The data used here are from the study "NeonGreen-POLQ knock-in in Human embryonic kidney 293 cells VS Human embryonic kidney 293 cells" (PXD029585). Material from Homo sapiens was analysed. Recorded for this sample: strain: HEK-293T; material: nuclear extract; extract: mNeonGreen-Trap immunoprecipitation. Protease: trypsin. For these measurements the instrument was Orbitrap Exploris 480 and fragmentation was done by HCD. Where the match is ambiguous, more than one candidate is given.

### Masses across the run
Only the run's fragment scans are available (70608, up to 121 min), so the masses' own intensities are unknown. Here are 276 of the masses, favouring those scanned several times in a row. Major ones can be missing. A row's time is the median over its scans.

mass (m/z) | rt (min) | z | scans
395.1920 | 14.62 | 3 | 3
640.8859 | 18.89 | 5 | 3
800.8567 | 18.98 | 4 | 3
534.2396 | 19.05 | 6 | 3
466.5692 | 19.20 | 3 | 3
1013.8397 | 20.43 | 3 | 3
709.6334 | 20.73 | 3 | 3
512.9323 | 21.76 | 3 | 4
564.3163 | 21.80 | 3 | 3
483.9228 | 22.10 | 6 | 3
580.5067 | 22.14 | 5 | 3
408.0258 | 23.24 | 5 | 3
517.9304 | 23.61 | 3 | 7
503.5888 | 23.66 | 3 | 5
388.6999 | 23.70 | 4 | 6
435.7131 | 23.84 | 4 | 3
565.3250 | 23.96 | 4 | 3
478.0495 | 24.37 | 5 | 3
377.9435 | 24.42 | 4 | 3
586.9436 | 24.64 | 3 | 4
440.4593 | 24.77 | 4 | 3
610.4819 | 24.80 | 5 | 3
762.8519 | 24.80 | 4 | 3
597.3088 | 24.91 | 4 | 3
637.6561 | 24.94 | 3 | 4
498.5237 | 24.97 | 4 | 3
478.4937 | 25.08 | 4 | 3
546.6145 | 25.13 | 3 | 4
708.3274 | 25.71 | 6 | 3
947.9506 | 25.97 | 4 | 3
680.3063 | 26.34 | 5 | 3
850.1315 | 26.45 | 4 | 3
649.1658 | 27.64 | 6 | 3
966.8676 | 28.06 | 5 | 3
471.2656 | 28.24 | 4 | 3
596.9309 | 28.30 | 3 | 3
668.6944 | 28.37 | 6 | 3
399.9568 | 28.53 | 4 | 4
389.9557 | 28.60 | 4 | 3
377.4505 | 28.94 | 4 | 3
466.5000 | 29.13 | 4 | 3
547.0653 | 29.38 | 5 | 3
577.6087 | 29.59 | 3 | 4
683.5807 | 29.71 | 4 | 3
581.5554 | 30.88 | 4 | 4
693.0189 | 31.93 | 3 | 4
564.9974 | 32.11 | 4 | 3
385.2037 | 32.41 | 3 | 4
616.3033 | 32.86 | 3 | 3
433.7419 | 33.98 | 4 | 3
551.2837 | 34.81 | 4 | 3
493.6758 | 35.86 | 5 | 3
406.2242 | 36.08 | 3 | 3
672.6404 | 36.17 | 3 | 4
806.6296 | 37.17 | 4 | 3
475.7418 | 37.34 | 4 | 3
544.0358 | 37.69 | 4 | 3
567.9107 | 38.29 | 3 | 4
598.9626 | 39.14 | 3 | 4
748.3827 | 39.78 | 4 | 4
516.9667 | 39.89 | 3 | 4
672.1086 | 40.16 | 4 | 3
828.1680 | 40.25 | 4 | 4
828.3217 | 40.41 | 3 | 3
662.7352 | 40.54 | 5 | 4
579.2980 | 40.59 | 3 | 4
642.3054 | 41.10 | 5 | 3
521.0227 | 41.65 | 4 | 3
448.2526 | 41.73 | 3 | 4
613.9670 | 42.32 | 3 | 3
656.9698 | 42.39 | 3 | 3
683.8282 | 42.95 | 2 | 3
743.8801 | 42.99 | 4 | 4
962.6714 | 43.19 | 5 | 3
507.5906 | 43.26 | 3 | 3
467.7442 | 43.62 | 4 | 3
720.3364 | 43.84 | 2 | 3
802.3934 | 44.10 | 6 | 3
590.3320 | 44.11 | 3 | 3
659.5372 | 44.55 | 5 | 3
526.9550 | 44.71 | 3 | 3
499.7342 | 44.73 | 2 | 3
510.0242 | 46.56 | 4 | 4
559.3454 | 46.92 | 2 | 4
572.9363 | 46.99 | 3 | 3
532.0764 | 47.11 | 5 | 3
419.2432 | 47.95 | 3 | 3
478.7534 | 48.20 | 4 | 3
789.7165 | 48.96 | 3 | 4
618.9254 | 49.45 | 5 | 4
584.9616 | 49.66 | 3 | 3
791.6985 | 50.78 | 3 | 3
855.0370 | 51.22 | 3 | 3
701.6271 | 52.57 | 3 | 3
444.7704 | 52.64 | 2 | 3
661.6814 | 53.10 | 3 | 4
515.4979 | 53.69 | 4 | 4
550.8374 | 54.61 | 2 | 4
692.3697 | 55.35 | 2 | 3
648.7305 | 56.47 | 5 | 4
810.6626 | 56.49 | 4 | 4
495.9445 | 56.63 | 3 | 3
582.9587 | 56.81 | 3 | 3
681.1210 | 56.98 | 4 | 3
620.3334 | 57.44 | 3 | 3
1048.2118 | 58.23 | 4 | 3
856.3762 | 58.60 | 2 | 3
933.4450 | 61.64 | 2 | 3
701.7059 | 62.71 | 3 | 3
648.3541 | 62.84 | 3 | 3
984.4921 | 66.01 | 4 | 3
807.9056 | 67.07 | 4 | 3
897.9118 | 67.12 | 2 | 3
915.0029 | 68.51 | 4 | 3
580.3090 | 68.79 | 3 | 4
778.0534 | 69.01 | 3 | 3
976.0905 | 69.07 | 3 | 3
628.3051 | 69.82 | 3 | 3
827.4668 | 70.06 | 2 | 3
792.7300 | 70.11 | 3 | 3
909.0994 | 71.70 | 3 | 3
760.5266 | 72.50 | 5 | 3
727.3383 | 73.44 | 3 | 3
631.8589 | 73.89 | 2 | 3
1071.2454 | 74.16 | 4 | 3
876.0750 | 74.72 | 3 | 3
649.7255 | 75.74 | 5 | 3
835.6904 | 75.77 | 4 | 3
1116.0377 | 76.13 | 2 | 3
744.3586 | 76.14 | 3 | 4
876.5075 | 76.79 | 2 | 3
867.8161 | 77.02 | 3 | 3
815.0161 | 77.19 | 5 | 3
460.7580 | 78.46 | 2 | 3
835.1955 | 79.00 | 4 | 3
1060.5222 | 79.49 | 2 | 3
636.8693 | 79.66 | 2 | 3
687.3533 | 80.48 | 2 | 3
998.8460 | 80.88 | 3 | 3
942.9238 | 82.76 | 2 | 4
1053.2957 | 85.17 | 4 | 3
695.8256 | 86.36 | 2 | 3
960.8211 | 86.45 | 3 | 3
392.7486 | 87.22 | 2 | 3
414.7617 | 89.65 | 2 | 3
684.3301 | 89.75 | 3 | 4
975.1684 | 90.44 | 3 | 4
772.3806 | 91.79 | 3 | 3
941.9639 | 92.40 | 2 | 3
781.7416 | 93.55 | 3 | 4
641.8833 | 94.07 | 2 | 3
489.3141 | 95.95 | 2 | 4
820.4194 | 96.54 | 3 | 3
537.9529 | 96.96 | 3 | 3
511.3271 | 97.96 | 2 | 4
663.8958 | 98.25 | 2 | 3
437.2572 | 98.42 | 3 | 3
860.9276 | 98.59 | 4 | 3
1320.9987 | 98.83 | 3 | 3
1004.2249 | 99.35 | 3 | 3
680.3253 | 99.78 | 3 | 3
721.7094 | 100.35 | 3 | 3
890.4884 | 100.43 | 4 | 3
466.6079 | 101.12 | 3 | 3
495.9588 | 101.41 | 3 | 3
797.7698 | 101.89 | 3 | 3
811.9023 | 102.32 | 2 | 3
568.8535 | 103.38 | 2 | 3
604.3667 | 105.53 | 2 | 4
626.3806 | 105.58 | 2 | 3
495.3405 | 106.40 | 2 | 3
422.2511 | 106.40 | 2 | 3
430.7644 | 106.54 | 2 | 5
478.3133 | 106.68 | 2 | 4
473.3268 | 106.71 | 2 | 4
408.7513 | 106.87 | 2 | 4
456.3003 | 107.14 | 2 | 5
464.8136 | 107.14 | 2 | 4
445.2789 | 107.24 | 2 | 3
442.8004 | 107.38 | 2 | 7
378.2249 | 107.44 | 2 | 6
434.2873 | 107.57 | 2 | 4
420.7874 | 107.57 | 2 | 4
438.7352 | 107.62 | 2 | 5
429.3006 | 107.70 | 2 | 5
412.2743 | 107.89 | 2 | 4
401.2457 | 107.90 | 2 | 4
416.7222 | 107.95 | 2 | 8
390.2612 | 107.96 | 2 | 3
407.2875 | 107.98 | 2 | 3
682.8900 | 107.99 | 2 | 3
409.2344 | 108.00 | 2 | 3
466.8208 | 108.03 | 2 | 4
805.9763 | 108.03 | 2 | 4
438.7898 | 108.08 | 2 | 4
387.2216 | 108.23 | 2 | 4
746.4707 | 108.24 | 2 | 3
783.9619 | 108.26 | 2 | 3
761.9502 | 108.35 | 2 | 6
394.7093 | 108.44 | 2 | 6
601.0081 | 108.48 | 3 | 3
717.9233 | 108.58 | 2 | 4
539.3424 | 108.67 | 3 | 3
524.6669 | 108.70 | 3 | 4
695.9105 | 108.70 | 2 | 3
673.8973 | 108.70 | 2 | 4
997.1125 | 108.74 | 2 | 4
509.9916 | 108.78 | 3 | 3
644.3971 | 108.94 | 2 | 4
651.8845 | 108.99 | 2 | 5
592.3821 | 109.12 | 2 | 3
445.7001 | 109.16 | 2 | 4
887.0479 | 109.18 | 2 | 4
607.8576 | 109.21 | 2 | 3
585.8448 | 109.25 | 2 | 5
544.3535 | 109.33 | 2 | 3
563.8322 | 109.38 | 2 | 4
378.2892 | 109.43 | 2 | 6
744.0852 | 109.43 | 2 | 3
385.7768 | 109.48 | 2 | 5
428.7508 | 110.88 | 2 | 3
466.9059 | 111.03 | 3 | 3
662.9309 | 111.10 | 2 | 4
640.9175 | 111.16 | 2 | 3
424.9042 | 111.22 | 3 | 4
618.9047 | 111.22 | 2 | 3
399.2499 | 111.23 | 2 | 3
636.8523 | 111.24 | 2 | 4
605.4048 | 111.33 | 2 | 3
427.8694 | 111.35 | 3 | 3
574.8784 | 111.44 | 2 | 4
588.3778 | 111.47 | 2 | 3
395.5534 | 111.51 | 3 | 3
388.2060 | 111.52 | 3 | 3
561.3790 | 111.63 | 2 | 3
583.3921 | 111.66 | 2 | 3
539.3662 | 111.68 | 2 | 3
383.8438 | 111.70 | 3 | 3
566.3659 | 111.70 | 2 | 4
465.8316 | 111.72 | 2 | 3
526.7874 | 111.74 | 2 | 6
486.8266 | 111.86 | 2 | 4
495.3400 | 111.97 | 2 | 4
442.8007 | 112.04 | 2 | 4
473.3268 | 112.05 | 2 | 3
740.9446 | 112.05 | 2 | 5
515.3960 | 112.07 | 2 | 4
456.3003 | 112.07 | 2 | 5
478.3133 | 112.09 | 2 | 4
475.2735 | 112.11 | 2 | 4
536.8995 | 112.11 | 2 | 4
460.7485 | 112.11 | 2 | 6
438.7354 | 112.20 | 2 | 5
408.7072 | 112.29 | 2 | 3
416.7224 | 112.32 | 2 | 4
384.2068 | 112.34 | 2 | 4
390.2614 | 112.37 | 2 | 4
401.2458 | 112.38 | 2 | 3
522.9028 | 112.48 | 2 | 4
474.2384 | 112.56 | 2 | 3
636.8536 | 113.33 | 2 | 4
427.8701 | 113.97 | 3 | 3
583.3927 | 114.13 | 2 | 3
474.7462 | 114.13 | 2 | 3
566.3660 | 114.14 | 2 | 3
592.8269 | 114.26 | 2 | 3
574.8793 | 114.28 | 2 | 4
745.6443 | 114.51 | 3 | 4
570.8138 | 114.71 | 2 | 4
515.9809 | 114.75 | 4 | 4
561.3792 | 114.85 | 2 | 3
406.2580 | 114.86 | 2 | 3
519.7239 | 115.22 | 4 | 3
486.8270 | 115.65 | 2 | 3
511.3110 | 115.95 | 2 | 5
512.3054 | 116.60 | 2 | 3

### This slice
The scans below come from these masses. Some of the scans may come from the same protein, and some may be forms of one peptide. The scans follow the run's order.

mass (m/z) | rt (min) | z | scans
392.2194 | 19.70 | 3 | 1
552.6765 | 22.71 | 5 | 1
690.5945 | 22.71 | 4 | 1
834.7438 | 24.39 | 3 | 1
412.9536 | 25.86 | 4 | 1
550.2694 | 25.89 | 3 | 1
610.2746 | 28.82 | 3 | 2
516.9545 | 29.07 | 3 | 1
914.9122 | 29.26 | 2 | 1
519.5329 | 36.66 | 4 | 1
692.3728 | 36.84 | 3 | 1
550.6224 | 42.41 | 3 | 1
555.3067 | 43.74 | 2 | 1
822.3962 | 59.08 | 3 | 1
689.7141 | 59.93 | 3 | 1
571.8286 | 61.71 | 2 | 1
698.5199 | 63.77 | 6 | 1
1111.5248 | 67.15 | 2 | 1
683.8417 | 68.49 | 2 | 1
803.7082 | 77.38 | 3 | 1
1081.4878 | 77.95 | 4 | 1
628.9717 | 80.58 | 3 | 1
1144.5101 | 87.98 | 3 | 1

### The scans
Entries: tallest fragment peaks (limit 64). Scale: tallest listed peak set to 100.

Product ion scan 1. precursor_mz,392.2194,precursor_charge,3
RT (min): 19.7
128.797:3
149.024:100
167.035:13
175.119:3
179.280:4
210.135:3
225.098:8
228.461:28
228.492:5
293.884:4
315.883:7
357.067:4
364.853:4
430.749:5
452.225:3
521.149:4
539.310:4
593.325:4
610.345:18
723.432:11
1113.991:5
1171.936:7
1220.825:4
Interpreted peaks: {"175.119": "y(1) +R", "539.310": "y(4) +QHV", "610.345": "y(5) +A", "723.432": "y(6) +L", "430.749": "y(7)²⁺ +H", "452.225": "b(4)", "593.325": "y(5)-NH3"}
Proposed peptides:
1. LNSHLAQHVR (99%)
From: Zinc finger and SCAN domain-containing protein 26 (ZSCAN26, Q16670)

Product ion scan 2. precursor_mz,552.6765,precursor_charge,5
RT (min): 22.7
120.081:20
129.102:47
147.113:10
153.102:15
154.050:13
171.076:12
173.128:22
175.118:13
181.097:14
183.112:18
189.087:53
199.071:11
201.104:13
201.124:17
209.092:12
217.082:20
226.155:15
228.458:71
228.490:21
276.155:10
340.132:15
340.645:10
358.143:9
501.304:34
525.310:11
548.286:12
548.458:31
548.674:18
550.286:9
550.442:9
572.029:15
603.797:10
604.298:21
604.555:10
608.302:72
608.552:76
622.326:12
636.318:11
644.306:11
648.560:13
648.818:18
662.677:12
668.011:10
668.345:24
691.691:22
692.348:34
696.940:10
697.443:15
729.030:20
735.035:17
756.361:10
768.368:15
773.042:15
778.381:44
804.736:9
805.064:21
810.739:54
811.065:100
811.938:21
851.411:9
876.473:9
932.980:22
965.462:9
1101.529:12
Interpreted peaks: {"147.113": "y(1) +K", "276.155": "y(2) +E", "501.304": "y(4) +PK", "932.980": "y(16)²⁺", "622.326": "y(16)³⁺", "668.011": "y(17)³⁺ +H", "691.691": "y(18)³⁺ +A", "778.381": "y(20)³⁺ +ME", "810.739": "y(21)³⁺ +P", "201.124": "b(2) +IS", "129.102": "y(1)-H2O", "183.112": "b(2)-H2O", "173.128": "a(2)", "340.132": "int(EPM-H2O)", "358.143": "int(EPM)"}
Proposed peptides:
1. ISEPMEAHNEGSNLERHQAKPKEK (90%)
From: Zinc finger and SCAN domain-containing protein 26 (ZSCAN26, Q16670)

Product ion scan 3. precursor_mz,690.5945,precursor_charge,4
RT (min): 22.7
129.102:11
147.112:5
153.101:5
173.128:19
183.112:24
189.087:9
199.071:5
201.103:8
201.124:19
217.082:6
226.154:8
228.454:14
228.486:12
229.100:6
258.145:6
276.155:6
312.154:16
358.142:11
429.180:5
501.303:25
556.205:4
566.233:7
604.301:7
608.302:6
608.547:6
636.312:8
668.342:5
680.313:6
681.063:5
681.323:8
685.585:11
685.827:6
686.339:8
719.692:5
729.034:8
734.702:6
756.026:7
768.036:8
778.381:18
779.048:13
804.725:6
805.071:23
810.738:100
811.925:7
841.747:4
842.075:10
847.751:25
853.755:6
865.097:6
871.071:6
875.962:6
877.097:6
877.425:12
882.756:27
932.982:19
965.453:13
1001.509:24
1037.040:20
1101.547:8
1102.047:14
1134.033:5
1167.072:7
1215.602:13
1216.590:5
Same neutral mass as scan 2, in a different charge state and at about the same time. The peaks in common include scan 2's b(2), y(1), y(2), y(4), y(16)²⁺, y(20)³⁺ and y(21)³⁺.
Interpreted peaks: {"147.112": "y(1) +K", "276.155": "y(2) +E", "501.303": "y(4) +PK", "875.962": "y(15)²⁺", "932.982": "y(16)²⁺ +N", "1001.509": "y(17)²⁺ +H", "1037.040": "y(18)²⁺ +A", "1101.547": "y(19)²⁺ +E", "734.702": "y(19)³⁺", "1167.072": "y(20)²⁺ +M", "778.381": "y(20)³⁺", "1215.602": "y(21)²⁺ +P", "810.738": "y(21)³⁺", "608.302": "y(21)⁴⁺", "853.755": "y(22)³⁺ +E", "882.756": "y(23)³⁺ +S", "201.124": "b(2) +IS", "129.102": "y(1)-H2O", "258.145": "y(2)-H2O", "183.112": "b(2)-H2O", "312.154": "b(3)-H2O", "173.128": "a(2)", "686.339": "prec-NH3⁴⁺", "189.087": "int(SE-CO)", "199.071": "int(SE-H2O)", "217.082": "int(SE)", "226.154": "int(KP)", "229.100": "int(PM)", "358.142": "int(EPM)", "429.180": "int(PMEA)", "608.547": "y(21)⁴⁺ isotope", "1102.047": "y(19)²⁺ isotope"}
Proposed peptides:
1. ISEPMEAHNEGSNLERHQAKPKEK (99%)
From: Zinc finger and SCAN domain-containing protein 26 (ZSCAN26, Q16670)

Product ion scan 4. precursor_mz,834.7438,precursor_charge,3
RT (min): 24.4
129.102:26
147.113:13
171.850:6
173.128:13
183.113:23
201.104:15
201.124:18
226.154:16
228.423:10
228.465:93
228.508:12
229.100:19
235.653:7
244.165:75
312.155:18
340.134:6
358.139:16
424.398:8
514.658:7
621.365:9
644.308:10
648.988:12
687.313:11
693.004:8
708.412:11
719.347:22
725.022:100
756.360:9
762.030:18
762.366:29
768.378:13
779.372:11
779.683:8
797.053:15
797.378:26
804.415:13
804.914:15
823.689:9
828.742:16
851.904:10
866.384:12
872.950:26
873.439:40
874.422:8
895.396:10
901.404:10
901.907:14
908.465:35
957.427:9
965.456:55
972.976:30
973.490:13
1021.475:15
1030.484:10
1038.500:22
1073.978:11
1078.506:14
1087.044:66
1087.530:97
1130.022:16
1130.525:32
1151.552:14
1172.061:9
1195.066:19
Relative to scan 2, the neutral mass is about 257.14 Da lighter. Shared peaks include that scan's b(2) and y(1). Shifted by that mass, divided by the ion's charge: scan 2's y(4) to 244.165 (y(2) here), y(16)²⁺ to 804.415 (y(14)²⁺ here), y(21)³⁺ to 725.022 (y(19)³⁺ here).
Interpreted peaks: {"147.113": "y(1) +K", "244.165": "y(2) +P", "708.412": "y(6)", "804.415": "y(14)²⁺", "872.950": "y(15)²⁺ +H", "908.465": "y(16)²⁺ +A", "972.976": "y(17)²⁺ +E", "1038.500": "y(18)²⁺ +M", "1087.044": "y(19)²⁺ +P", "725.022": "y(19)³⁺", "1151.552": "y(20)²⁺ +E", "1195.066": "y(21)²⁺ +S", "797.053": "y(21)³⁺", "201.124": "b(2) +IS", "687.313": "b(6)", "895.396": "b(8) +AH", "1030.484": "b(18)²⁺", "1130.022": "b(20)²⁺ +AK", "129.102": "y(1)-H2O", "226.154": "y(2)-H2O", "1078.506": "y(19)-NH3²⁺", "183.113": "b(2)-H2O", "312.155": "b(3)-H2O", "957.427": "b(17)-H2O²⁺", "1021.475": "b(18)-H2O²⁺", "173.128": "a(2)", "828.742": "prec-H2O³⁺", "804.914": "y(14)²⁺ isotope", "1130.525": "b(20)²⁺ isotope"}
Proposed peptides:
1. ISEPMEAHNEGSNLERHQAKPK (99%)
From: Zinc finger and SCAN domain-containing protein 26 (ZSCAN26, Q16670)

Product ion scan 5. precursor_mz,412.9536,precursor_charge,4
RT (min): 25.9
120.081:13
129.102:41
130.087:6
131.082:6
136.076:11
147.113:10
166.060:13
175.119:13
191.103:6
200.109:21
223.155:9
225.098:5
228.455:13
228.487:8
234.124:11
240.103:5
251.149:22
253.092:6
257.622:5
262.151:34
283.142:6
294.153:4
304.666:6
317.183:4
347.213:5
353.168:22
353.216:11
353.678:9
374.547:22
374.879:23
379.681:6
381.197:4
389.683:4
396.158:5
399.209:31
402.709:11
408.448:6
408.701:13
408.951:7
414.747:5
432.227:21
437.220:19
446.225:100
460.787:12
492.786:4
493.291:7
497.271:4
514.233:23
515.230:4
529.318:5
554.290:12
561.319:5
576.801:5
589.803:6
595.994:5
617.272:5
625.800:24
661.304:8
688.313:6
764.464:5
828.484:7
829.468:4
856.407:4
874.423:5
Interpreted peaks: {"175.119": "y(1) +R", "262.151": "y(2) +S", "399.209": "y(3) +H", "200.109": "y(3)²⁺", "514.233": "y(4) +D", "257.622": "y(4)²⁺", "661.304": "y(5) +F", "379.681": "y(6)²⁺ +P", "402.709": "b(6)²⁺", "446.225": "b(7)²⁺ +S", "625.800": "b(10)²⁺ +PFD", "381.197": "y(3)-H2O", "191.103": "y(3)-H2O²⁺", "688.313": "b(5)-NH3", "874.423": "b(7)-NH3", "437.220": "b(7)-H2O²⁺", "408.448": "prec-H2O⁴⁺", "408.701": "prec-NH3⁴⁺", "225.098": "int(HS)", "253.092": "int(DH)", "120.081": "Imm-F", "136.076": "Imm-Y", "408.951": "prec-NH3⁴⁺ isotope"}
Proposed peptides:
1. NRYRDVSPFDHSR (99%)
From: Tyrosine-protein phosphatase non-receptor type 1 (PTPN1, P18031)

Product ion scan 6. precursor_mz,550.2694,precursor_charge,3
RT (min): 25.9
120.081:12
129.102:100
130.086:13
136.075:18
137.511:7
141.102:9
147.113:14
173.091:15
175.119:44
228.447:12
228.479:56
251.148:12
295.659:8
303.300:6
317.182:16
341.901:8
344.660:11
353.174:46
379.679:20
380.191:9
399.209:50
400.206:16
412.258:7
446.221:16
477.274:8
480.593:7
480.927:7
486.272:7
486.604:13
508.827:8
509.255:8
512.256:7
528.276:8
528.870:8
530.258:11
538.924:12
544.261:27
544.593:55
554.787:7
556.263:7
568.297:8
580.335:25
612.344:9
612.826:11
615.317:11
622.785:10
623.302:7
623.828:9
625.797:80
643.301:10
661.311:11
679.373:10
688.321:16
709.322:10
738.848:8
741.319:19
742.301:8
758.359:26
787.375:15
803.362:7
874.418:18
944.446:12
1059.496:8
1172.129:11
The same neutral mass as scan 5, at another charge and at about the same time. The peaks in common include that scan's b(7)²⁺, b(10)²⁺, y(1), y(3), y(5) and y(6)²⁺.
Interpreted peaks: {"175.119": "y(1) +R", "399.209": "y(3) +HS", "661.311": "y(5) +FD", "758.359": "y(6) +P", "379.679": "y(6)²⁺", "944.446": "y(8) +VS", "1059.496": "y(9) +D", "512.256": "y(12)³⁺ +RYR", "295.659": "b(4)²⁺", "353.174": "b(5)²⁺ +D", "446.221": "b(7)²⁺ +VS", "568.297": "b(9)²⁺ +PF", "625.797": "b(10)²⁺ +D", "643.301": "y(5)-H2O", "741.319": "y(6)-NH3", "688.321": "b(5)-NH3", "344.660": "b(5)-NH3²⁺", "787.375": "b(6)-NH3", "874.418": "b(7)-NH3", "544.261": "prec-H2O³⁺", "544.593": "prec-NH3³⁺", "120.081": "Imm-F", "136.075": "Imm-Y"}
Proposed peptides:
1. NRYRDVSPFDHSR (99%)
From: Tyrosine-protein phosphatase non-receptor type 1 (PTPN1, P18031)

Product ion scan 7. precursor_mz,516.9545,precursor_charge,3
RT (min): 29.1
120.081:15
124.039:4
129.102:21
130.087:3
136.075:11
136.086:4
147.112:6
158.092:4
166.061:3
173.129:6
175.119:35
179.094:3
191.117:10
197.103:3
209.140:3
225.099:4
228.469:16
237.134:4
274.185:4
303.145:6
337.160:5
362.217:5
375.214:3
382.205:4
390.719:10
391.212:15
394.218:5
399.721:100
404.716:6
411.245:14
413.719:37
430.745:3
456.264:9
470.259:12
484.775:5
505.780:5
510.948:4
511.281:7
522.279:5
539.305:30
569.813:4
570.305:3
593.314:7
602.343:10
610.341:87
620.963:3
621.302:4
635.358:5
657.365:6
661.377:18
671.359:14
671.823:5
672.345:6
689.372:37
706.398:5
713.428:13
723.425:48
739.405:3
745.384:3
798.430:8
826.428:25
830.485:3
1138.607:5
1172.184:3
Against scan 1, the neutral mass is about 374.21 Da heavier. The peaks in common include scan 1's y(1), y(4), y(5), y(6) and y(7)²⁺. Shifted by that mass: that scan's b(4) to 826.428 (b(7) here).
Interpreted peaks: {"175.119": "y(1) +R", "274.185": "y(2) +V", "411.245": "y(3) +H", "539.305": "y(4) +Q", "610.341": "y(5) +A", "723.425": "y(6) +L", "362.217": "y(6)²⁺", "430.745": "y(7)²⁺ +H", "739.405": "y(12)²⁺", "375.214": "b(3) +AFR", "602.343": "b(5) +LN", "689.372": "b(6) +S", "826.428": "b(7) +H", "413.719": "b(7)²⁺", "470.259": "b(8)²⁺ +L", "505.780": "b(9)²⁺ +A", "1138.607": "b(10) +Q", "569.813": "b(10)²⁺", "158.092": "y(1)-NH3", "394.218": "y(3)-NH3", "522.279": "y(4)-NH3", "593.314": "y(5)-NH3", "706.398": "y(6)-NH3", "657.365": "y(11)-NH3²⁺", "671.359": "b(6)-H2O", "672.345": "b(6)-NH3", "404.716": "b(7)-H2O²⁺", "191.117": "a(2)", "661.377": "a(6)", "798.430": "a(7)", "510.948": "prec-H2O³⁺", "511.281": "prec-NH3³⁺", "197.103": "int(SH-CO)", "209.140": "int(HV-CO)", "225.099": "int(SH)", "237.134": "int(HV)", "337.160": "int(AQH)", "120.081": "Imm-F"}
Proposed peptides:
1. AFRLNSHLAQHVR (99%)
From: Zinc finger and SCAN domain-containing protein 26 (ZSCAN26, Q16670)

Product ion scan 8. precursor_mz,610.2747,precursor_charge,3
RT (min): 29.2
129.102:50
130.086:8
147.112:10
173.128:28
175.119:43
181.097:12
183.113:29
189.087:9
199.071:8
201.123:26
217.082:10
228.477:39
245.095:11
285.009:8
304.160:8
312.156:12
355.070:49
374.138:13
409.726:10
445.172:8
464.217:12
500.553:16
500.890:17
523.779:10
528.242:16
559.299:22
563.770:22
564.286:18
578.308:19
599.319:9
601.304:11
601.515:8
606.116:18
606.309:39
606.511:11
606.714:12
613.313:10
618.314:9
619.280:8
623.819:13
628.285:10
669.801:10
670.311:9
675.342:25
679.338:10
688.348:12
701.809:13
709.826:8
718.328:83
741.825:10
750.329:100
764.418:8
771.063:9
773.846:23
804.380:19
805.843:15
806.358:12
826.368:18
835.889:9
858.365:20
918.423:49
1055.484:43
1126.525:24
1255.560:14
Compared with scan 4, the neutral mass is about 673.41 Da lighter. The peaks in common include that scan's b(2). Moved by the same mass, divided by the ion's charge: that scan's y(18)²⁺ to 701.809 (y(12)²⁺ here), y(19)²⁺ to 750.329 (y(13)²⁺ here), y(19)³⁺ to 500.553 (y(13)³⁺ here), y(21)²⁺ to 858.365 (y(15)²⁺ here).
Interpreted peaks: {"175.119": "y(1) +R", "304.160": "y(2) +E", "618.314": "y(5) +SNL", "675.342": "y(6) +G", "804.380": "y(7) +E", "918.423": "y(8) +N", "1055.484": "y(9) +H", "528.242": "y(9)²⁺", "1126.525": "y(10) +A", "563.770": "y(10)²⁺", "1255.560": "y(11) +E", "628.285": "y(11)²⁺", "701.809": "y(12)²⁺ +M(+15.99)", "750.329": "y(13)²⁺ +P", "500.553": "y(13)³⁺", "858.365": "y(15)²⁺ +SE", "201.123": "b(2) +IS", "619.280": "y(11)-H2O²⁺", "669.801": "y(12)-CH4SO²⁺", "718.328": "y(13)-CH4SO²⁺", "741.825": "y(13)-NH3²⁺", "805.843": "y(14)-H2O²⁺", "826.368": "y(15)-CH4SO²⁺", "183.113": "b(2)-H2O", "312.156": "b(3)-H2O", "173.128": "a(2)", "189.087": "int(SE-CO)", "199.071": "int(SE-H2O)", "217.082": "int(SE)", "245.095": "int(PM(+15.99))", "374.138": "int(EPM(+15.99))", "445.172": "int(PM(+15.99)EA)", "500.890": "y(13)³⁺ isotope"}
Proposed peptides:
1. ISEPM(+15.99)EAHNEGSNLER (99%)
From: Zinc finger and SCAN domain-containing protein 26 (ZSCAN26, Q16670)

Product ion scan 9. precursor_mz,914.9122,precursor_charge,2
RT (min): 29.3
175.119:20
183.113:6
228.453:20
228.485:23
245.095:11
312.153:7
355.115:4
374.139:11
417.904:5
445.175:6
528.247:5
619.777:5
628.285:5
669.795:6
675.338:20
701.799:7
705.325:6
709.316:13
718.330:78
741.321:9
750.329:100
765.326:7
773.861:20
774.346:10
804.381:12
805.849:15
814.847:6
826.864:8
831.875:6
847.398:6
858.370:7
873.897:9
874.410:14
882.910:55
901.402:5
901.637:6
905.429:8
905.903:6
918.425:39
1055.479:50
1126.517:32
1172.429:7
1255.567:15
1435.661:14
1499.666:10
The same neutral mass as scan 8, in a different charge state and at about the same time. Recurring here: scan 8's y(9), y(9)²⁺, y(10), y(11), y(11)²⁺, y(12)²⁺, y(13)²⁺ and y(15)²⁺.
Interpreted peaks: {"175.119": "y(1) +R", "675.338": "y(6)", "804.381": "y(7) +E", "918.425": "y(8) +N", "1055.479": "y(9) +H", "528.247": "y(9)²⁺", "1126.517": "y(10) +A", "1255.567": "y(11) +E", "628.285": "y(11)²⁺", "701.799": "y(12)²⁺ +M(+15.99)", "1499.666": "y(13) +P", "750.329": "y(13)²⁺", "814.847": "y(14)²⁺ +E", "858.370": "y(15)²⁺ +S", "774.346": "b(7)", "901.402": "y(8)-NH3", "619.777": "y(11)-NH3²⁺", "1435.661": "y(13)-CH4SO", "718.330": "y(13)-CH4SO²⁺", "741.321": "y(13)-H2O²⁺", "805.849": "y(14)-H2O²⁺", "183.113": "b(2)-H2O", "312.153": "b(3)-H2O", "847.398": "b(8)-CH4SO", "882.910": "prec-CH4SO²⁺", "905.903": "prec-H2O²⁺", "245.095": "int(PM(+15.99))", "374.139": "int(EPM(+15.99))", "445.175": "int(PM(+15.99)EA)"}
Proposed peptides:
1. ISEPM(+15.99)EAHNEGSNLER (99%)
From: Zinc finger and SCAN domain-containing protein 26 (ZSCAN26, Q16670)

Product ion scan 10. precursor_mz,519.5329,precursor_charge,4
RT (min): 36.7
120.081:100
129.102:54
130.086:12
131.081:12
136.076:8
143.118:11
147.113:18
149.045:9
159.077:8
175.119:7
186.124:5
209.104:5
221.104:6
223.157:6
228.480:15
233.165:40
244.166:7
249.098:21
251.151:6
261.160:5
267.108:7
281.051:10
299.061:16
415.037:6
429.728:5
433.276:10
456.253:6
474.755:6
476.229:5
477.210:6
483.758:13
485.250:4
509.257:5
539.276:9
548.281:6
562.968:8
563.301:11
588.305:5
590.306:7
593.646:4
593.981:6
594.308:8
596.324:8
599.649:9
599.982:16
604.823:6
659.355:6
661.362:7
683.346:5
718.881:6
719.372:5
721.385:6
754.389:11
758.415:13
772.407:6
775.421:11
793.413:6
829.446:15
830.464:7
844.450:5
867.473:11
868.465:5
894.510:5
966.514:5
Interpreted peaks: {"147.113": "y(1) +K", "433.276": "y(4) +TGK", "758.415": "y(7) +STH", "829.446": "y(8) +A", "966.514": "y(9) +H", "483.758": "y(9)²⁺", "548.281": "y(10)²⁺ +E", "604.823": "y(11)²⁺ +I", "661.362": "y(12)²⁺ +L", "718.881": "y(13)²⁺ +D", "775.421": "y(14)²⁺ +L", "562.968": "y(15)³⁺ +H", "261.160": "b(2) +FI", "754.389": "b(6)", "867.473": "b(7) +L", "659.355": "b(11)²⁺", "129.102": "y(1)-H2O", "130.086": "y(1)-NH3", "474.755": "y(9)-H2O²⁺", "539.276": "y(10)-H2O²⁺", "233.165": "a(2)", "131.081": "int(AS-CO)", "159.077": "int(AS)", "186.124": "int(GK)", "209.104": "int(HA)", "223.157": "int(HL-CO)", "249.098": "int(EH-H2O)", "251.151": "int(HL)", "267.108": "int(EH)", "120.081": "Imm-F", "563.301": "y(15)³⁺ isotope"}
Proposed peptides:
1. FIQHLDLIEHASTHTGKK (99%)
From: Zinc finger and SCAN domain-containing protein 26 (ZSCAN26, Q16670)

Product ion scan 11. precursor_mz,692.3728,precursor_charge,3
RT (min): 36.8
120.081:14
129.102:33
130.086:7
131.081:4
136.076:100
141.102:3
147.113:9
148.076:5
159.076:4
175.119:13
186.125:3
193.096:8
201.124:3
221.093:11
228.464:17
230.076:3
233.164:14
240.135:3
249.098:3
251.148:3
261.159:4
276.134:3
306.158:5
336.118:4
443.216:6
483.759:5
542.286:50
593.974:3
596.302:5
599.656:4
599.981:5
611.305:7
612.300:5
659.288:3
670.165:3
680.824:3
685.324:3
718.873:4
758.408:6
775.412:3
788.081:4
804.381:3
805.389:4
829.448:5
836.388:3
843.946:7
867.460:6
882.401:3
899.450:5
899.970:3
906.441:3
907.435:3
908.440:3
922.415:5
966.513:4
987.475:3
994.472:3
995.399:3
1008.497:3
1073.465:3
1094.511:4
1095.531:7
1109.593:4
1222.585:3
Same neutral mass as scan 10, in a different charge state and at about the same time. Shared peaks include that scan's b(7), y(1), y(7), y(8), y(9), y(9)²⁺, y(13)²⁺ and y(14)²⁺.
Interpreted peaks: {"147.113": "y(1) +K", "758.408": "y(7)", "829.448": "y(8) +A", "966.513": "y(9) +H", "483.759": "y(9)²⁺", "1095.531": "y(10) +E", "718.873": "y(13)²⁺ +DLI", "775.412": "y(14)²⁺ +L", "843.946": "y(15)²⁺ +H", "261.159": "b(2) +FI", "867.460": "b(7)", "1109.593": "b(9) +IE", "129.102": "y(1)-H2O", "130.086": "y(1)-NH3", "596.302": "y(11)-NH3²⁺", "899.450": "y(16)-NH3²⁺", "233.164": "a(2)", "120.081": "Imm-F"}
Proposed peptides:
1. FIQHLDLIEHASTHTGKK (99%)
From: Zinc finger and SCAN domain-containing protein 26 (ZSCAN26, Q16670)

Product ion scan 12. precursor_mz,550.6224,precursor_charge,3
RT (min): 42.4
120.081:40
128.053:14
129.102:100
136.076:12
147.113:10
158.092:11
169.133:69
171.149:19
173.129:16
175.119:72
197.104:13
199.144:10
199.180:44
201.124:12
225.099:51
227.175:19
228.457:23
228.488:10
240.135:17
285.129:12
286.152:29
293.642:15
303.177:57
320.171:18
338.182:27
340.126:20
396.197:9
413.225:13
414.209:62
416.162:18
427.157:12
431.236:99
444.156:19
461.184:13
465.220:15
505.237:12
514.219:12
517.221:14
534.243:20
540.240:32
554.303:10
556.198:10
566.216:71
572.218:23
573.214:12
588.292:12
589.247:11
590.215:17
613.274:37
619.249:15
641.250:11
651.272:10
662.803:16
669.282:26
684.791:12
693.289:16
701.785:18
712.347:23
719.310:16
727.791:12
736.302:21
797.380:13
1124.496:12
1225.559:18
Interpreted peaks: {"147.113": "y(1) +K", "505.237": "y(10)²⁺", "1124.496": "y(11) +D", "1225.559": "y(12) +T", "613.274": "y(12)²⁺", "662.803": "y(13)²⁺ +V", "712.347": "y(14)²⁺ +V", "227.175": "b(2) +LI", "129.102": "y(1)-H2O", "588.292": "y(6)-H2O", "199.180": "a(2)"}
Proposed peptides:
1. LIVVTDSCGRVESSGK (90%)
From: Zinc finger and SCAN domain-containing protein 26 (ZSCAN26, Q16670)

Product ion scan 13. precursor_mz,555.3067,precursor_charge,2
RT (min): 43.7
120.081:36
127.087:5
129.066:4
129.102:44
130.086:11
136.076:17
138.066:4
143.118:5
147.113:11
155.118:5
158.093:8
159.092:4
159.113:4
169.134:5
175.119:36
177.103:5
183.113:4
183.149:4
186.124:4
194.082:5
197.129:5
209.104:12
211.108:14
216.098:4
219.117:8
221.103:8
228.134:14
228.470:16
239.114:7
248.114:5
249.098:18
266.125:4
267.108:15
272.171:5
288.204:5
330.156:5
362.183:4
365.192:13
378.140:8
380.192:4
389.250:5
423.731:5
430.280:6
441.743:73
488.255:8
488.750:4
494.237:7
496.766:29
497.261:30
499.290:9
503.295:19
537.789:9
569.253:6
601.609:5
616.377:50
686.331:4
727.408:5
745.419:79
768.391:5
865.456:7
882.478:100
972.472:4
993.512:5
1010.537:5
Interpreted peaks: none made
Proposed peptides: unknown

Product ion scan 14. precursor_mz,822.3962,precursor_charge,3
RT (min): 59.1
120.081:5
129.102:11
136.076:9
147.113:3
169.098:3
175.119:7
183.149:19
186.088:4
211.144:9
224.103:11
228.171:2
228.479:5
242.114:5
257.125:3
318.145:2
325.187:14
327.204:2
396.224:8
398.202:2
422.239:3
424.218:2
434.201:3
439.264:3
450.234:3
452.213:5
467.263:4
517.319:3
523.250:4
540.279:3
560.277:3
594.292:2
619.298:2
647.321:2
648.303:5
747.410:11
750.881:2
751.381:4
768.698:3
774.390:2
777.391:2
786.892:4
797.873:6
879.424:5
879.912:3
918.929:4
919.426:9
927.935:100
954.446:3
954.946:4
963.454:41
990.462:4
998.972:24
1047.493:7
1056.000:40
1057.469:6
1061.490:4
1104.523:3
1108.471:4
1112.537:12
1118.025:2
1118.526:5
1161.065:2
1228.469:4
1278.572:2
Interpreted peaks: {"175.119": "y(1) +R", "517.319": "y(4) +VRS", "747.410": "y(6) +TE", "648.303": "y(11)²⁺", "797.873": "y(14)²⁺ +GIE", "927.935": "y(16)²⁺ +PY", "963.454": "y(17)²⁺ +A", "998.972": "y(18)²⁺ +A", "1056.000": "y(19)²⁺ +N", "1112.537": "y(20)²⁺ +L", "1161.065": "y(21)²⁺ +P", "242.114": "b(3) +GSP", "540.279": "b(6) +LNA", "1278.572": "y(11)-NH3", "918.929": "y(16)-H2O²⁺", "919.426": "y(16)-NH3²⁺", "954.446": "y(17)-H2O²⁺", "954.946": "y(17)-NH3²⁺", "990.462": "y(18)-NH3²⁺", "1047.493": "y(19)-NH3²⁺", "224.103": "b(3)-H2O", "452.213": "b(5)-NH3", "523.250": "b(6)-NH3", "594.292": "b(7)-NH3", "169.098": "int(AP)", "183.149": "int(PL-CO)", "186.088": "int(NA)", "211.144": "int(PL)", "257.125": "int(NAA)", "318.145": "int(PYG)", "325.187": "int(PLN)", "396.224": "int(PLNA)", "467.263": "int(PLNAA)", "136.076": "Imm-Y"}
Proposed peptides:
1. GSPLNAAPYGIESMSQDTEVRSR (99%)
From: Tyrosine-protein phosphatase non-receptor type 1 (PTPN1, P18031)

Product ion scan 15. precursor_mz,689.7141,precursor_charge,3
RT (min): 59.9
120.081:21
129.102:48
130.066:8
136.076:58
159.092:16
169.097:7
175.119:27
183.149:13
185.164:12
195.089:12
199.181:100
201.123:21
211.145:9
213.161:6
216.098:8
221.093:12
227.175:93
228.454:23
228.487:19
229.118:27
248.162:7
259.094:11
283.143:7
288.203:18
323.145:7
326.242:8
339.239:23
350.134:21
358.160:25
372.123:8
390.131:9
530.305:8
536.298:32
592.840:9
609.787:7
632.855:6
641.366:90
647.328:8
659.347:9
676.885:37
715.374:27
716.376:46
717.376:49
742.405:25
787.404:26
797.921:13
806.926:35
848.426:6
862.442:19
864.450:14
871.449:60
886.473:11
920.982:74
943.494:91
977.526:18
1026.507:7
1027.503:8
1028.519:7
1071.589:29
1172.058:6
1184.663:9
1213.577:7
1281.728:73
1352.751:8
Interpreted peaks: {"175.119": "y(1) +R", "530.305": "y(4) +QQV", "659.347": "y(5) +E", "787.404": "y(6) +Q", "886.473": "y(7) +V", "943.494": "y(8) +G", "1071.589": "y(9) +K", "536.298": "y(9)²⁺", "1184.663": "y(10) +L", "592.840": "y(10)²⁺", "1281.728": "y(11) +P", "641.366": "y(11)²⁺", "1352.751": "y(12) +A", "676.885": "y(12)²⁺", "742.405": "y(13)²⁺ +M", "806.926": "y(14)²⁺ +E", "871.449": "y(15)²⁺ +E", "920.982": "y(16)²⁺ +V", "977.526": "y(17)²⁺ +L", "227.175": "b(2) +IL", "326.242": "b(3) +V", "715.374": "b(6) +EEM", "632.855": "y(11)-NH3²⁺", "797.921": "y(14)-H2O²⁺", "862.442": "y(15)-H2O²⁺", "199.181": "a(2)", "169.097": "int(AP)", "183.149": "int(PL-CO)", "185.164": "int(LV-CO)", "201.123": "int(VE-CO)", "211.145": "int(PL)", "213.161": "int(LV)", "229.118": "int(VE)", "259.094": "int(EE)", "339.239": "int(PLK)", "358.160": "int(VEE)", "372.123": "int(EEM-H2O)", "390.131": "int(EEM)"}
Proposed peptides:
1. ILVEEMAPLKGVQEQQVR (99%)
From: Zinc finger and SCAN domain-containing protein 26 (ZSCAN26, Q16670)

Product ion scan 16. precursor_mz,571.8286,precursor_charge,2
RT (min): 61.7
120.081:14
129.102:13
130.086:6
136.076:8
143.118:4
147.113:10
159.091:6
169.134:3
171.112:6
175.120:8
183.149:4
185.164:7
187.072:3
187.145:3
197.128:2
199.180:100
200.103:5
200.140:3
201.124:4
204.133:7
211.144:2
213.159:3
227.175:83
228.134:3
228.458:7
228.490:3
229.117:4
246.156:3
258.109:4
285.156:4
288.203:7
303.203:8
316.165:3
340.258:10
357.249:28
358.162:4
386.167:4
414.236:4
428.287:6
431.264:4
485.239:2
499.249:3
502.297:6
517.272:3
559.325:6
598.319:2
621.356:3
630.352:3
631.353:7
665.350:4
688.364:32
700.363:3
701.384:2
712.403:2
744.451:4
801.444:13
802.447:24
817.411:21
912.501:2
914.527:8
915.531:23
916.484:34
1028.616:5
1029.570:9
Against scan 15, this peptide measures about 924.48 Da lighter. Recurring here: scan 15's b(2). Moved by the same mass: that scan's y(9) to 147.113 (y(1) here), y(11) to 357.249 (y(3) here).
Interpreted peaks: {"147.113": "y(1) +K", "357.249": "y(3) +PL", "428.287": "y(4) +A", "559.325": "y(5) +M", "688.364": "y(6) +E", "817.411": "y(7) +E", "916.484": "y(8) +V", "1029.570": "y(9) +L", "227.175": "b(2) +IL", "129.102": "y(1)-H2O", "130.086": "y(1)-NH3", "199.180": "a(2)", "183.149": "int(PL-CO)", "185.164": "int(LV-CO)", "201.124": "int(VE-CO)", "211.144": "int(PL)", "213.159": "int(LV)", "229.117": "int(VE)", "358.162": "int(VEE)"}
Proposed peptides:
1. ILVEEMAPLK (99%)
From: Zinc finger and SCAN domain-containing protein 26 (ZSCAN26, Q16670)
Looks chimeric with: ILLLGEAQVGK, charge 2, m/z 570.85; its peaks: y(2) 204.133, y(3) 303.203, b(3) 340.258, y(4) 431.264, y(5) 502.297, y(8) 801.444, y(9) 914.527

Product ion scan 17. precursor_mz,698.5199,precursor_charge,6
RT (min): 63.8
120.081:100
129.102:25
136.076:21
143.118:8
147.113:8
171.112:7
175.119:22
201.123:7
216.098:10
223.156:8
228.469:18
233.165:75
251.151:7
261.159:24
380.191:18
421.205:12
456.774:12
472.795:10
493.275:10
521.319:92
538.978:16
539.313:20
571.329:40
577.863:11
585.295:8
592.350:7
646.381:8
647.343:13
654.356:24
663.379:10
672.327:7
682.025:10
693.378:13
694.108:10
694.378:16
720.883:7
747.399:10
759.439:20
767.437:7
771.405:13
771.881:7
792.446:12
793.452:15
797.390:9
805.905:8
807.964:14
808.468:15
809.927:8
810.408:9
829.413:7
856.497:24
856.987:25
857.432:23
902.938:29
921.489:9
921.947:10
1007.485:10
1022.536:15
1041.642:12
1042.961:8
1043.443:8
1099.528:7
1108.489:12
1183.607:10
Interpreted peaks: {"175.119": "y(1) +R", "472.795": "y(8)²⁺", "1041.642": "y(9) +P", "521.319": "y(9)²⁺", "577.863": "y(10)²⁺ +I", "759.439": "y(13)²⁺ +PEH", "807.964": "y(14)²⁺ +P", "538.978": "y(14)³⁺", "856.497": "y(15)²⁺ +P", "571.329": "y(15)³⁺", "261.159": "b(2) +FI", "1108.489": "b(19)-NH3²⁺", "233.165": "a(2)", "201.123": "int(LS)", "223.156": "int(HI-CO)", "251.151": "int(HI)", "380.191": "int(EHI)", "421.205": "int(EPPP)", "120.081": "Imm-F", "539.313": "y(14)³⁺ isotope", "808.468": "y(14)²⁺ isotope"}
Proposed peptides:
1. FIMGDSSVQDQWKELSHEDLEPPPEHIPPPPRPPKR (90%)
From: Tyrosine-protein phosphatase non-receptor type 1 (PTPN1, P18031)

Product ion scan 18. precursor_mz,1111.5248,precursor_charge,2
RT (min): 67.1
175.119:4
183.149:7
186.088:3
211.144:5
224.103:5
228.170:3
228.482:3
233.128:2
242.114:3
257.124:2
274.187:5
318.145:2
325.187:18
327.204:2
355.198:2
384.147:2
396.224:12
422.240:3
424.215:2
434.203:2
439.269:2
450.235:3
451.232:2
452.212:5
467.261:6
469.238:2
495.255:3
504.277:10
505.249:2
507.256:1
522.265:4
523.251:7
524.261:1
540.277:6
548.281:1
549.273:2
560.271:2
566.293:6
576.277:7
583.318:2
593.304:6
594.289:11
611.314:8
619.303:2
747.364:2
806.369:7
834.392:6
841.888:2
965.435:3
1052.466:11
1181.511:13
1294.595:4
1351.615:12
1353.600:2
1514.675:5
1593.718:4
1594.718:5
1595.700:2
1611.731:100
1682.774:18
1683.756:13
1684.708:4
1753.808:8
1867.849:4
Relative to scan 14, this peptide measures about 243.13 Da lighter. Recurring here: that scan's b(3), b(6) and y(1). Shifted by that mass, divided by the ion's charge: scan 14's y(4) to 274.187 (y(2) here), y(6) to 504.277 (y(4) here), y(16)²⁺ to 806.369 (y(14)²⁺ here), y(17)²⁺ to 841.888 (y(15)²⁺ here).
Interpreted peaks: {"175.119": "y(1) +R", "274.187": "y(2) +V", "504.277": "y(4) +TE", "619.303": "y(5) +D", "747.364": "y(6) +Q", "834.392": "y(7) +S", "965.435": "y(8) +M", "1052.466": "y(9) +S", "1181.511": "y(10) +E", "1294.595": "y(11) +I", "1351.615": "y(12) +G", "1514.675": "y(13) +Y", "1611.731": "y(14) +P", "806.369": "y(14)²⁺", "1682.774": "y(15) +A", "841.888": "y(15)²⁺", "1753.808": "y(16) +A", "1867.849": "y(17) +N", "242.114": "b(3) +GSP", "355.198": "b(4) +L", "469.238": "b(5) +N", "540.277": "b(6) +A", "611.314": "b(7) +A", "1593.718": "y(14)-H2O", "1594.718": "y(14)-NH3", "224.103": "b(3)-H2O", "451.232": "b(5)-H2O", "452.212": "b(5)-NH3", "522.265": "b(6)-H2O", "523.251": "b(6)-NH3", "593.304": "b(7)-H2O", "594.289": "b(7)-NH3", "327.204": "a(4)", "583.318": "a(7)", "183.149": "int(PL-CO)", "186.088": "int(NA)", "211.144": "int(PL)", "257.124": "int(NAA)", "318.145": "int(PYG)", "325.187": "int(PLN)", "396.224": "int(PLNA)", "467.261": "int(PLNAA)", "560.271": "int(PYGIE)"}
Proposed peptides:
1. GSPLNAAPYGIESMSQDTEVR (99%)
From: Tyrosine-protein phosphatase non-receptor type 1 (PTPN1, P18031)

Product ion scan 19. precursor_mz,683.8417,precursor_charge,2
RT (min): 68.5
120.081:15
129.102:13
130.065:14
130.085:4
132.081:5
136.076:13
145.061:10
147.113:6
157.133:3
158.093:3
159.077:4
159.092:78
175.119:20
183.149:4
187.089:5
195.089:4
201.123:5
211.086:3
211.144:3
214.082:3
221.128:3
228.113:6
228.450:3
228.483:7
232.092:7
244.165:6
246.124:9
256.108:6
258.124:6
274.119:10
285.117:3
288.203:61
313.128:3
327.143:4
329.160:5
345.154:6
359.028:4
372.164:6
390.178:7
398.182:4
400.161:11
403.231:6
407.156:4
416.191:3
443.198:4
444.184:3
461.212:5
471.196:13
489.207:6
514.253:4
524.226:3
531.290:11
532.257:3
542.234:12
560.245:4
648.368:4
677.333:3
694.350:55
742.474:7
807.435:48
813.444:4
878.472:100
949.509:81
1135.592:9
Interpreted peaks: {"175.119": "y(1) +R", "288.203": "y(2) +I", "403.231": "y(3) +D", "531.290": "y(4) +Q", "694.350": "y(5) +Y", "807.435": "y(6) +I", "878.472": "y(7) +A", "949.509": "y(8) +A", "1135.592": "y(9) +W", "145.061": "b(2) +SG", "232.092": "b(3) +S", "489.207": "b(5) +WA", "560.245": "b(6) +A", "158.093": "y(1)-NH3", "214.082": "b(3)-H2O", "400.161": "b(4)-H2O", "471.196": "b(5)-H2O", "542.234": "b(6)-H2O", "461.212": "a(5)", "246.124": "int(SW-CO)", "256.108": "int(SW-H2O)", "258.124": "int(WA)", "274.119": "int(SW)", "327.143": "int(SWA-H2O)", "329.160": "int(WAA)", "345.154": "int(SWA)", "407.156": "int(YQD)", "416.191": "int(SWAA)", "136.076": "Imm-Y", "159.092": "Imm-W"}
Proposed peptides:
1. SGSWAAIYQDIR (99%)
From: Tyrosine-protein phosphatase non-receptor type 1 (PTPN1, P18031)

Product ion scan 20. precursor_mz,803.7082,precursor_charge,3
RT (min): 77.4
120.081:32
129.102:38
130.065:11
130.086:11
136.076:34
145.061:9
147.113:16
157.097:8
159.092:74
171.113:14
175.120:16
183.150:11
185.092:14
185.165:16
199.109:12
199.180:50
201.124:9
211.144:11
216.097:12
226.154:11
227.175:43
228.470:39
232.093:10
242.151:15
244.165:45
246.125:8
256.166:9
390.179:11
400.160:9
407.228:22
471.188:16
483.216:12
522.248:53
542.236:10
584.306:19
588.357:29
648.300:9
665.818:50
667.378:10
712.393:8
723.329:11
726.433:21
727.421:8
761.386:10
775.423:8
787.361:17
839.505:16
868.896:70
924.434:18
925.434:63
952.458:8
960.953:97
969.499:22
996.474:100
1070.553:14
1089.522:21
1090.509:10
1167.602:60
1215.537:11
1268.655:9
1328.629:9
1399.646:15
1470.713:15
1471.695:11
Compared with scan 19, the neutral mass is about 1042.43 Da heavier. The peaks in common include scan 19's b(2), b(3) and y(1).
Interpreted peaks: {"175.120": "y(1) +R", "522.248": "y(4) +FPC", "665.818": "y(11)²⁺", "723.329": "y(12)²⁺ +D", "787.361": "y(13)²⁺ +Q", "868.896": "y(14)²⁺ +Y", "925.434": "y(15)²⁺ +I", "960.953": "y(16)²⁺ +A", "996.474": "y(17)²⁺ +A", "1089.522": "y(18)²⁺ +W", "145.061": "b(2) +SG", "232.093": "b(3) +S", "400.160": "b(4)-H2O", "542.236": "b(6)-H2O", "256.166": "int(AAI)", "120.081": "Imm-F", "136.076": "Imm-Y", "159.092": "Imm-W"}
Proposed peptides:
1. SGSWAAIYQDIRHEASDFPCR (99%)
From: Tyrosine-protein phosphatase non-receptor type 1 (PTPN1, P18031)
Looks chimeric with: LIIQSNGLVTTTPTSSQFLYPK, charge 3, m/z 803.44; its peaks: y(1) 147.113, b(2) 227.175, y(2) 244.165, y(3) 407.228, y(5) 667.378, y(8) 969.499, y(9) 1070.553, y(10) 1167.602, y(11) 1268.655

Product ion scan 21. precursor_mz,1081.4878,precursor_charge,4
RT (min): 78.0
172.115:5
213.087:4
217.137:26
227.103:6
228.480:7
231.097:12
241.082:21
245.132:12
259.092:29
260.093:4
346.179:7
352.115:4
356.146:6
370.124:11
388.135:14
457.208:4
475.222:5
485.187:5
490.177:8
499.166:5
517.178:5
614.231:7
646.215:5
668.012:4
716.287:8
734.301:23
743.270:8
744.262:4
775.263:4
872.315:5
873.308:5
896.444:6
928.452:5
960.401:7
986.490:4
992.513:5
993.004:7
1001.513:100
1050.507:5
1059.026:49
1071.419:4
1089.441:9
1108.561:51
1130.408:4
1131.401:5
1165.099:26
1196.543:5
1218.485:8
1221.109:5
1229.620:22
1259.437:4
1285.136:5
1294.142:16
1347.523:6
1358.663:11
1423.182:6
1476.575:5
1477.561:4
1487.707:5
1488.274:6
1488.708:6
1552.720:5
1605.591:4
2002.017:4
Interpreted peaks: {"1488.708": "y(25)²⁺", "245.132": "b(2) +ML", "346.179": "b(3) +T", "475.222": "b(4) +E", "734.301": "b(7) +SGD", "960.401": "b(9) +PE", "1089.441": "b(10) +E", "1218.485": "b(11) +E", "1347.523": "b(12) +E", "1476.575": "b(13) +E", "1605.591": "b(14) +E", "457.208": "b(4)-H2O", "716.287": "b(7)-H2O", "1071.419": "b(10)-H2O", "217.137": "a(2)"}
Proposed peptides:
1. MLTESGDPEEEEEEEEELVDPLTTVREQCEQLEKCVK (90%)
From: Cytochrome b-c1 complex subunit 6, mitochondrial (UQCRH, P07919) (or a close relative)

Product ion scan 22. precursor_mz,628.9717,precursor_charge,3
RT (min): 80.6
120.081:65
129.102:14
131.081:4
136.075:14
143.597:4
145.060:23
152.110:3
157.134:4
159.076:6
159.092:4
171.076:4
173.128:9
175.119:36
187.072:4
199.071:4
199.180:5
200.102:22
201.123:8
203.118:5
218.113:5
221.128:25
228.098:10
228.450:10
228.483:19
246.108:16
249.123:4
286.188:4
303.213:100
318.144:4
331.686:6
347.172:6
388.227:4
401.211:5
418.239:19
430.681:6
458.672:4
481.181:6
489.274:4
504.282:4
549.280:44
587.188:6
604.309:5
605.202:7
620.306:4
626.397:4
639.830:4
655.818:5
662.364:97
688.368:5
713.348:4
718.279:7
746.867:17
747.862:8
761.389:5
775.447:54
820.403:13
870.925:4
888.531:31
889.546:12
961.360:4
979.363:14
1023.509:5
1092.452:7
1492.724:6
Interpreted peaks: {"175.119": "y(1) +R", "303.213": "y(2) +K", "152.110": "y(2)²⁺", "418.239": "y(3) +D", "1492.724": "y(13)", "746.867": "y(13)²⁺", "820.403": "y(14)²⁺ +F", "870.925": "y(15)²⁺ +T", "145.060": "b(2) +SG", "246.108": "b(3) +T", "286.188": "y(2)-NH3", "143.597": "y(2)-NH3²⁺", "401.211": "y(3)-NH3", "228.098": "b(3)-H2O", "218.113": "a(3)", "120.081": "Imm-F"}
Proposed peptides:
1. SGTFCLAD(-18.01)TCLLLM(+15.99)DKR (20%)
2. SGTFCLADT(-18.01)CLLLM(+15.99)DKR (15%)
From: Tyrosine-protein phosphatase non-receptor type 1 (PTPN1, P18031), if the peptide is right

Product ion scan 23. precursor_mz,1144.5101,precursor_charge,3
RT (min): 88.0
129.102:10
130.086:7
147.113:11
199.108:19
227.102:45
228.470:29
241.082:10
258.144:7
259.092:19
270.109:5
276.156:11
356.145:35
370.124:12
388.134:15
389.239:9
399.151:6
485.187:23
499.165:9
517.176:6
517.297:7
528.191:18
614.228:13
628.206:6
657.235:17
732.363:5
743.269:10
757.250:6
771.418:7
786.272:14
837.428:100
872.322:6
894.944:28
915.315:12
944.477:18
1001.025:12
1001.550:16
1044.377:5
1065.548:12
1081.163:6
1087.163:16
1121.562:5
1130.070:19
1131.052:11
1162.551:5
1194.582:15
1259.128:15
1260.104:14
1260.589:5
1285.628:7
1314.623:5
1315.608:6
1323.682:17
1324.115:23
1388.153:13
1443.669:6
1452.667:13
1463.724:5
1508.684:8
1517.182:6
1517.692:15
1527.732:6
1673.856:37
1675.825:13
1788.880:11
Interpreted peaks: {"147.113": "y(1) +K", "276.156": "y(2) +E", "389.239": "y(3) +L", "517.297": "y(4) +Q", "1162.551": "y(9)", "1463.724": "y(12) +TTV", "732.363": "y(12)²⁺", "1673.856": "y(14) +PL", "837.428": "y(14)²⁺", "1788.880": "y(15) +D", "894.944": "y(15)²⁺", "944.477": "y(16)²⁺ +V", "1001.025": "y(17)²⁺ +L", "1065.548": "y(18)²⁺ +E", "1130.070": "y(19)²⁺ +E", "1194.582": "y(20)²⁺ +E", "1388.153": "y(23)²⁺ +EEE", "1452.667": "y(24)²⁺ +E", "1517.182": "y(25)²⁺ +E", "1087.163": "y(27)³⁺ +PE", "270.109": "b(3) +GDP", "399.151": "b(4) +E", "528.191": "b(5) +E", "657.235": "b(6) +E", "786.272": "b(7) +E", "915.315": "b(8) +E", "1044.377": "b(9) +E", "129.102": "y(1)-H2O", "130.086": "y(1)-NH3", "258.144": "y(2)-H2O", "1121.562": "y(19)-NH3²⁺", "1314.623": "y(22)-H2O²⁺", "1443.669": "y(24)-H2O²⁺", "1508.684": "y(25)-NH3²⁺", "199.108": "int(PE-CO)", "227.102": "int(PE)", "241.082": "int(EE-H2O)", "259.092": "int(EE)", "356.145": "int(PEE)", "370.124": "int(EEE-H2O)", "388.134": "int(EEE)", "485.187": "int(PEEE)", "517.176": "int(EEEE)", "614.228": "int(PEEEE)", "743.269": "int(PEEEEE)", "1517.692": "y(25)²⁺ isotope"}
Proposed peptides:
1. GDPEEEEEEEEELVDPLTTVREQCEQLEK (99%)
From: Cytochrome b-c1 complex subunit 6, mitochondrial (UQCRH, P07919) (or a close relative)

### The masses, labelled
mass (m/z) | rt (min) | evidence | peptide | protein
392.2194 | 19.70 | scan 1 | LNSHLAQHVR | ZSCAN26
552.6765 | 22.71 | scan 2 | ISEPMEAHNEGSNLERHQAKPKEK | ZSCAN26
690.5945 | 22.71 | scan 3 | ISEPMEAHNEGSNLERHQAKPKEK | ZSCAN26
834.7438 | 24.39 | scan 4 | ISEPMEAHNEGSNLERHQAKPK | ZSCAN26
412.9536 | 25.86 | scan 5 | NRYRDVSPFDHSR | PTPN1
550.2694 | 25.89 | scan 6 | NRYRDVSPFDHSR | PTPN1
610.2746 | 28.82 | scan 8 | ISEPM(+15.99)EAHNEGSNLER | ZSCAN26
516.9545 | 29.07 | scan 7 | AFRLNSHLAQHVR | ZSCAN26
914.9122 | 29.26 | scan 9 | ISEPM(+15.99)EAHNEGSNLER | ZSCAN26
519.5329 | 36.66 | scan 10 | FIQHLDLIEHASTHTGKK | ZSCAN26
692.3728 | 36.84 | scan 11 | FIQHLDLIEHASTHTGKK | ZSCAN26
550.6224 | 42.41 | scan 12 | LIVVTDSCGRVESSGK | ZSCAN26
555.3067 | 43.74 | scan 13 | not assigned | -
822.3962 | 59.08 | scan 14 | GSPLNAAPYGIESMSQDTEVRSR | PTPN1
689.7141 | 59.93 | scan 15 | ILVEEMAPLKGVQEQQVR | ZSCAN26
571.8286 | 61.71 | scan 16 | ILVEEMAPLK | ZSCAN26
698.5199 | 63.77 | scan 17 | FIMGDSSVQDQWKELSHEDLEPPPEHIPPPPRPPKR | PTPN1
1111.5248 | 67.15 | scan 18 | GSPLNAAPYGIESMSQDTEVR | PTPN1
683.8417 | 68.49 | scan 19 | SGSWAAIYQDIR | PTPN1
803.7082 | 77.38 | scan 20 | SGSWAAIYQDIRHEASDFPCR | PTPN1
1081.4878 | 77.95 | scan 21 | MLTESGDPEEEEEEEEELVDPLTTVREQCEQLEKCVK | UQCRH (or a close relative)
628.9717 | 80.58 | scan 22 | SGTFCLAD(-18.01)TCLLLM(+15.99)DKR (only a guess) | PTPN1, if the peptide is right
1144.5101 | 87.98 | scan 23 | GDPEEEEEEEEELVDPLTTVREQCEQLEK | UQCRH (or a close relative)

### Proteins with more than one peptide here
- Scans 1, 2, 3, 4, 7, 8, 9, 10, 11, 12, 15 and 16: 9 peptides of Zinc finger and SCAN domain-containing protein 26 (ZSCAN26, Q16670). These scans cover residues 149-166, 189-228, 240-257 and 430-442 of its 478 residues.
- Scans 5, 6, 14, 17, 18, 19 and 20: 6 peptides of Tyrosine-protein phosphatase non-receptor type 1 (PTPN1, P18031). These scans cover residues 13-33, 44-56, 280-315 and 351-373 of its 435 residues. Scan 22 may belong here too.
- Scans 21 and 23: 2 peptides of Cytochrome b-c1 complex subunit 6, mitochondrial (UQCRH, P07919). These scans cover residues 9-45 of its 91 residues. Each could also come from a close relative.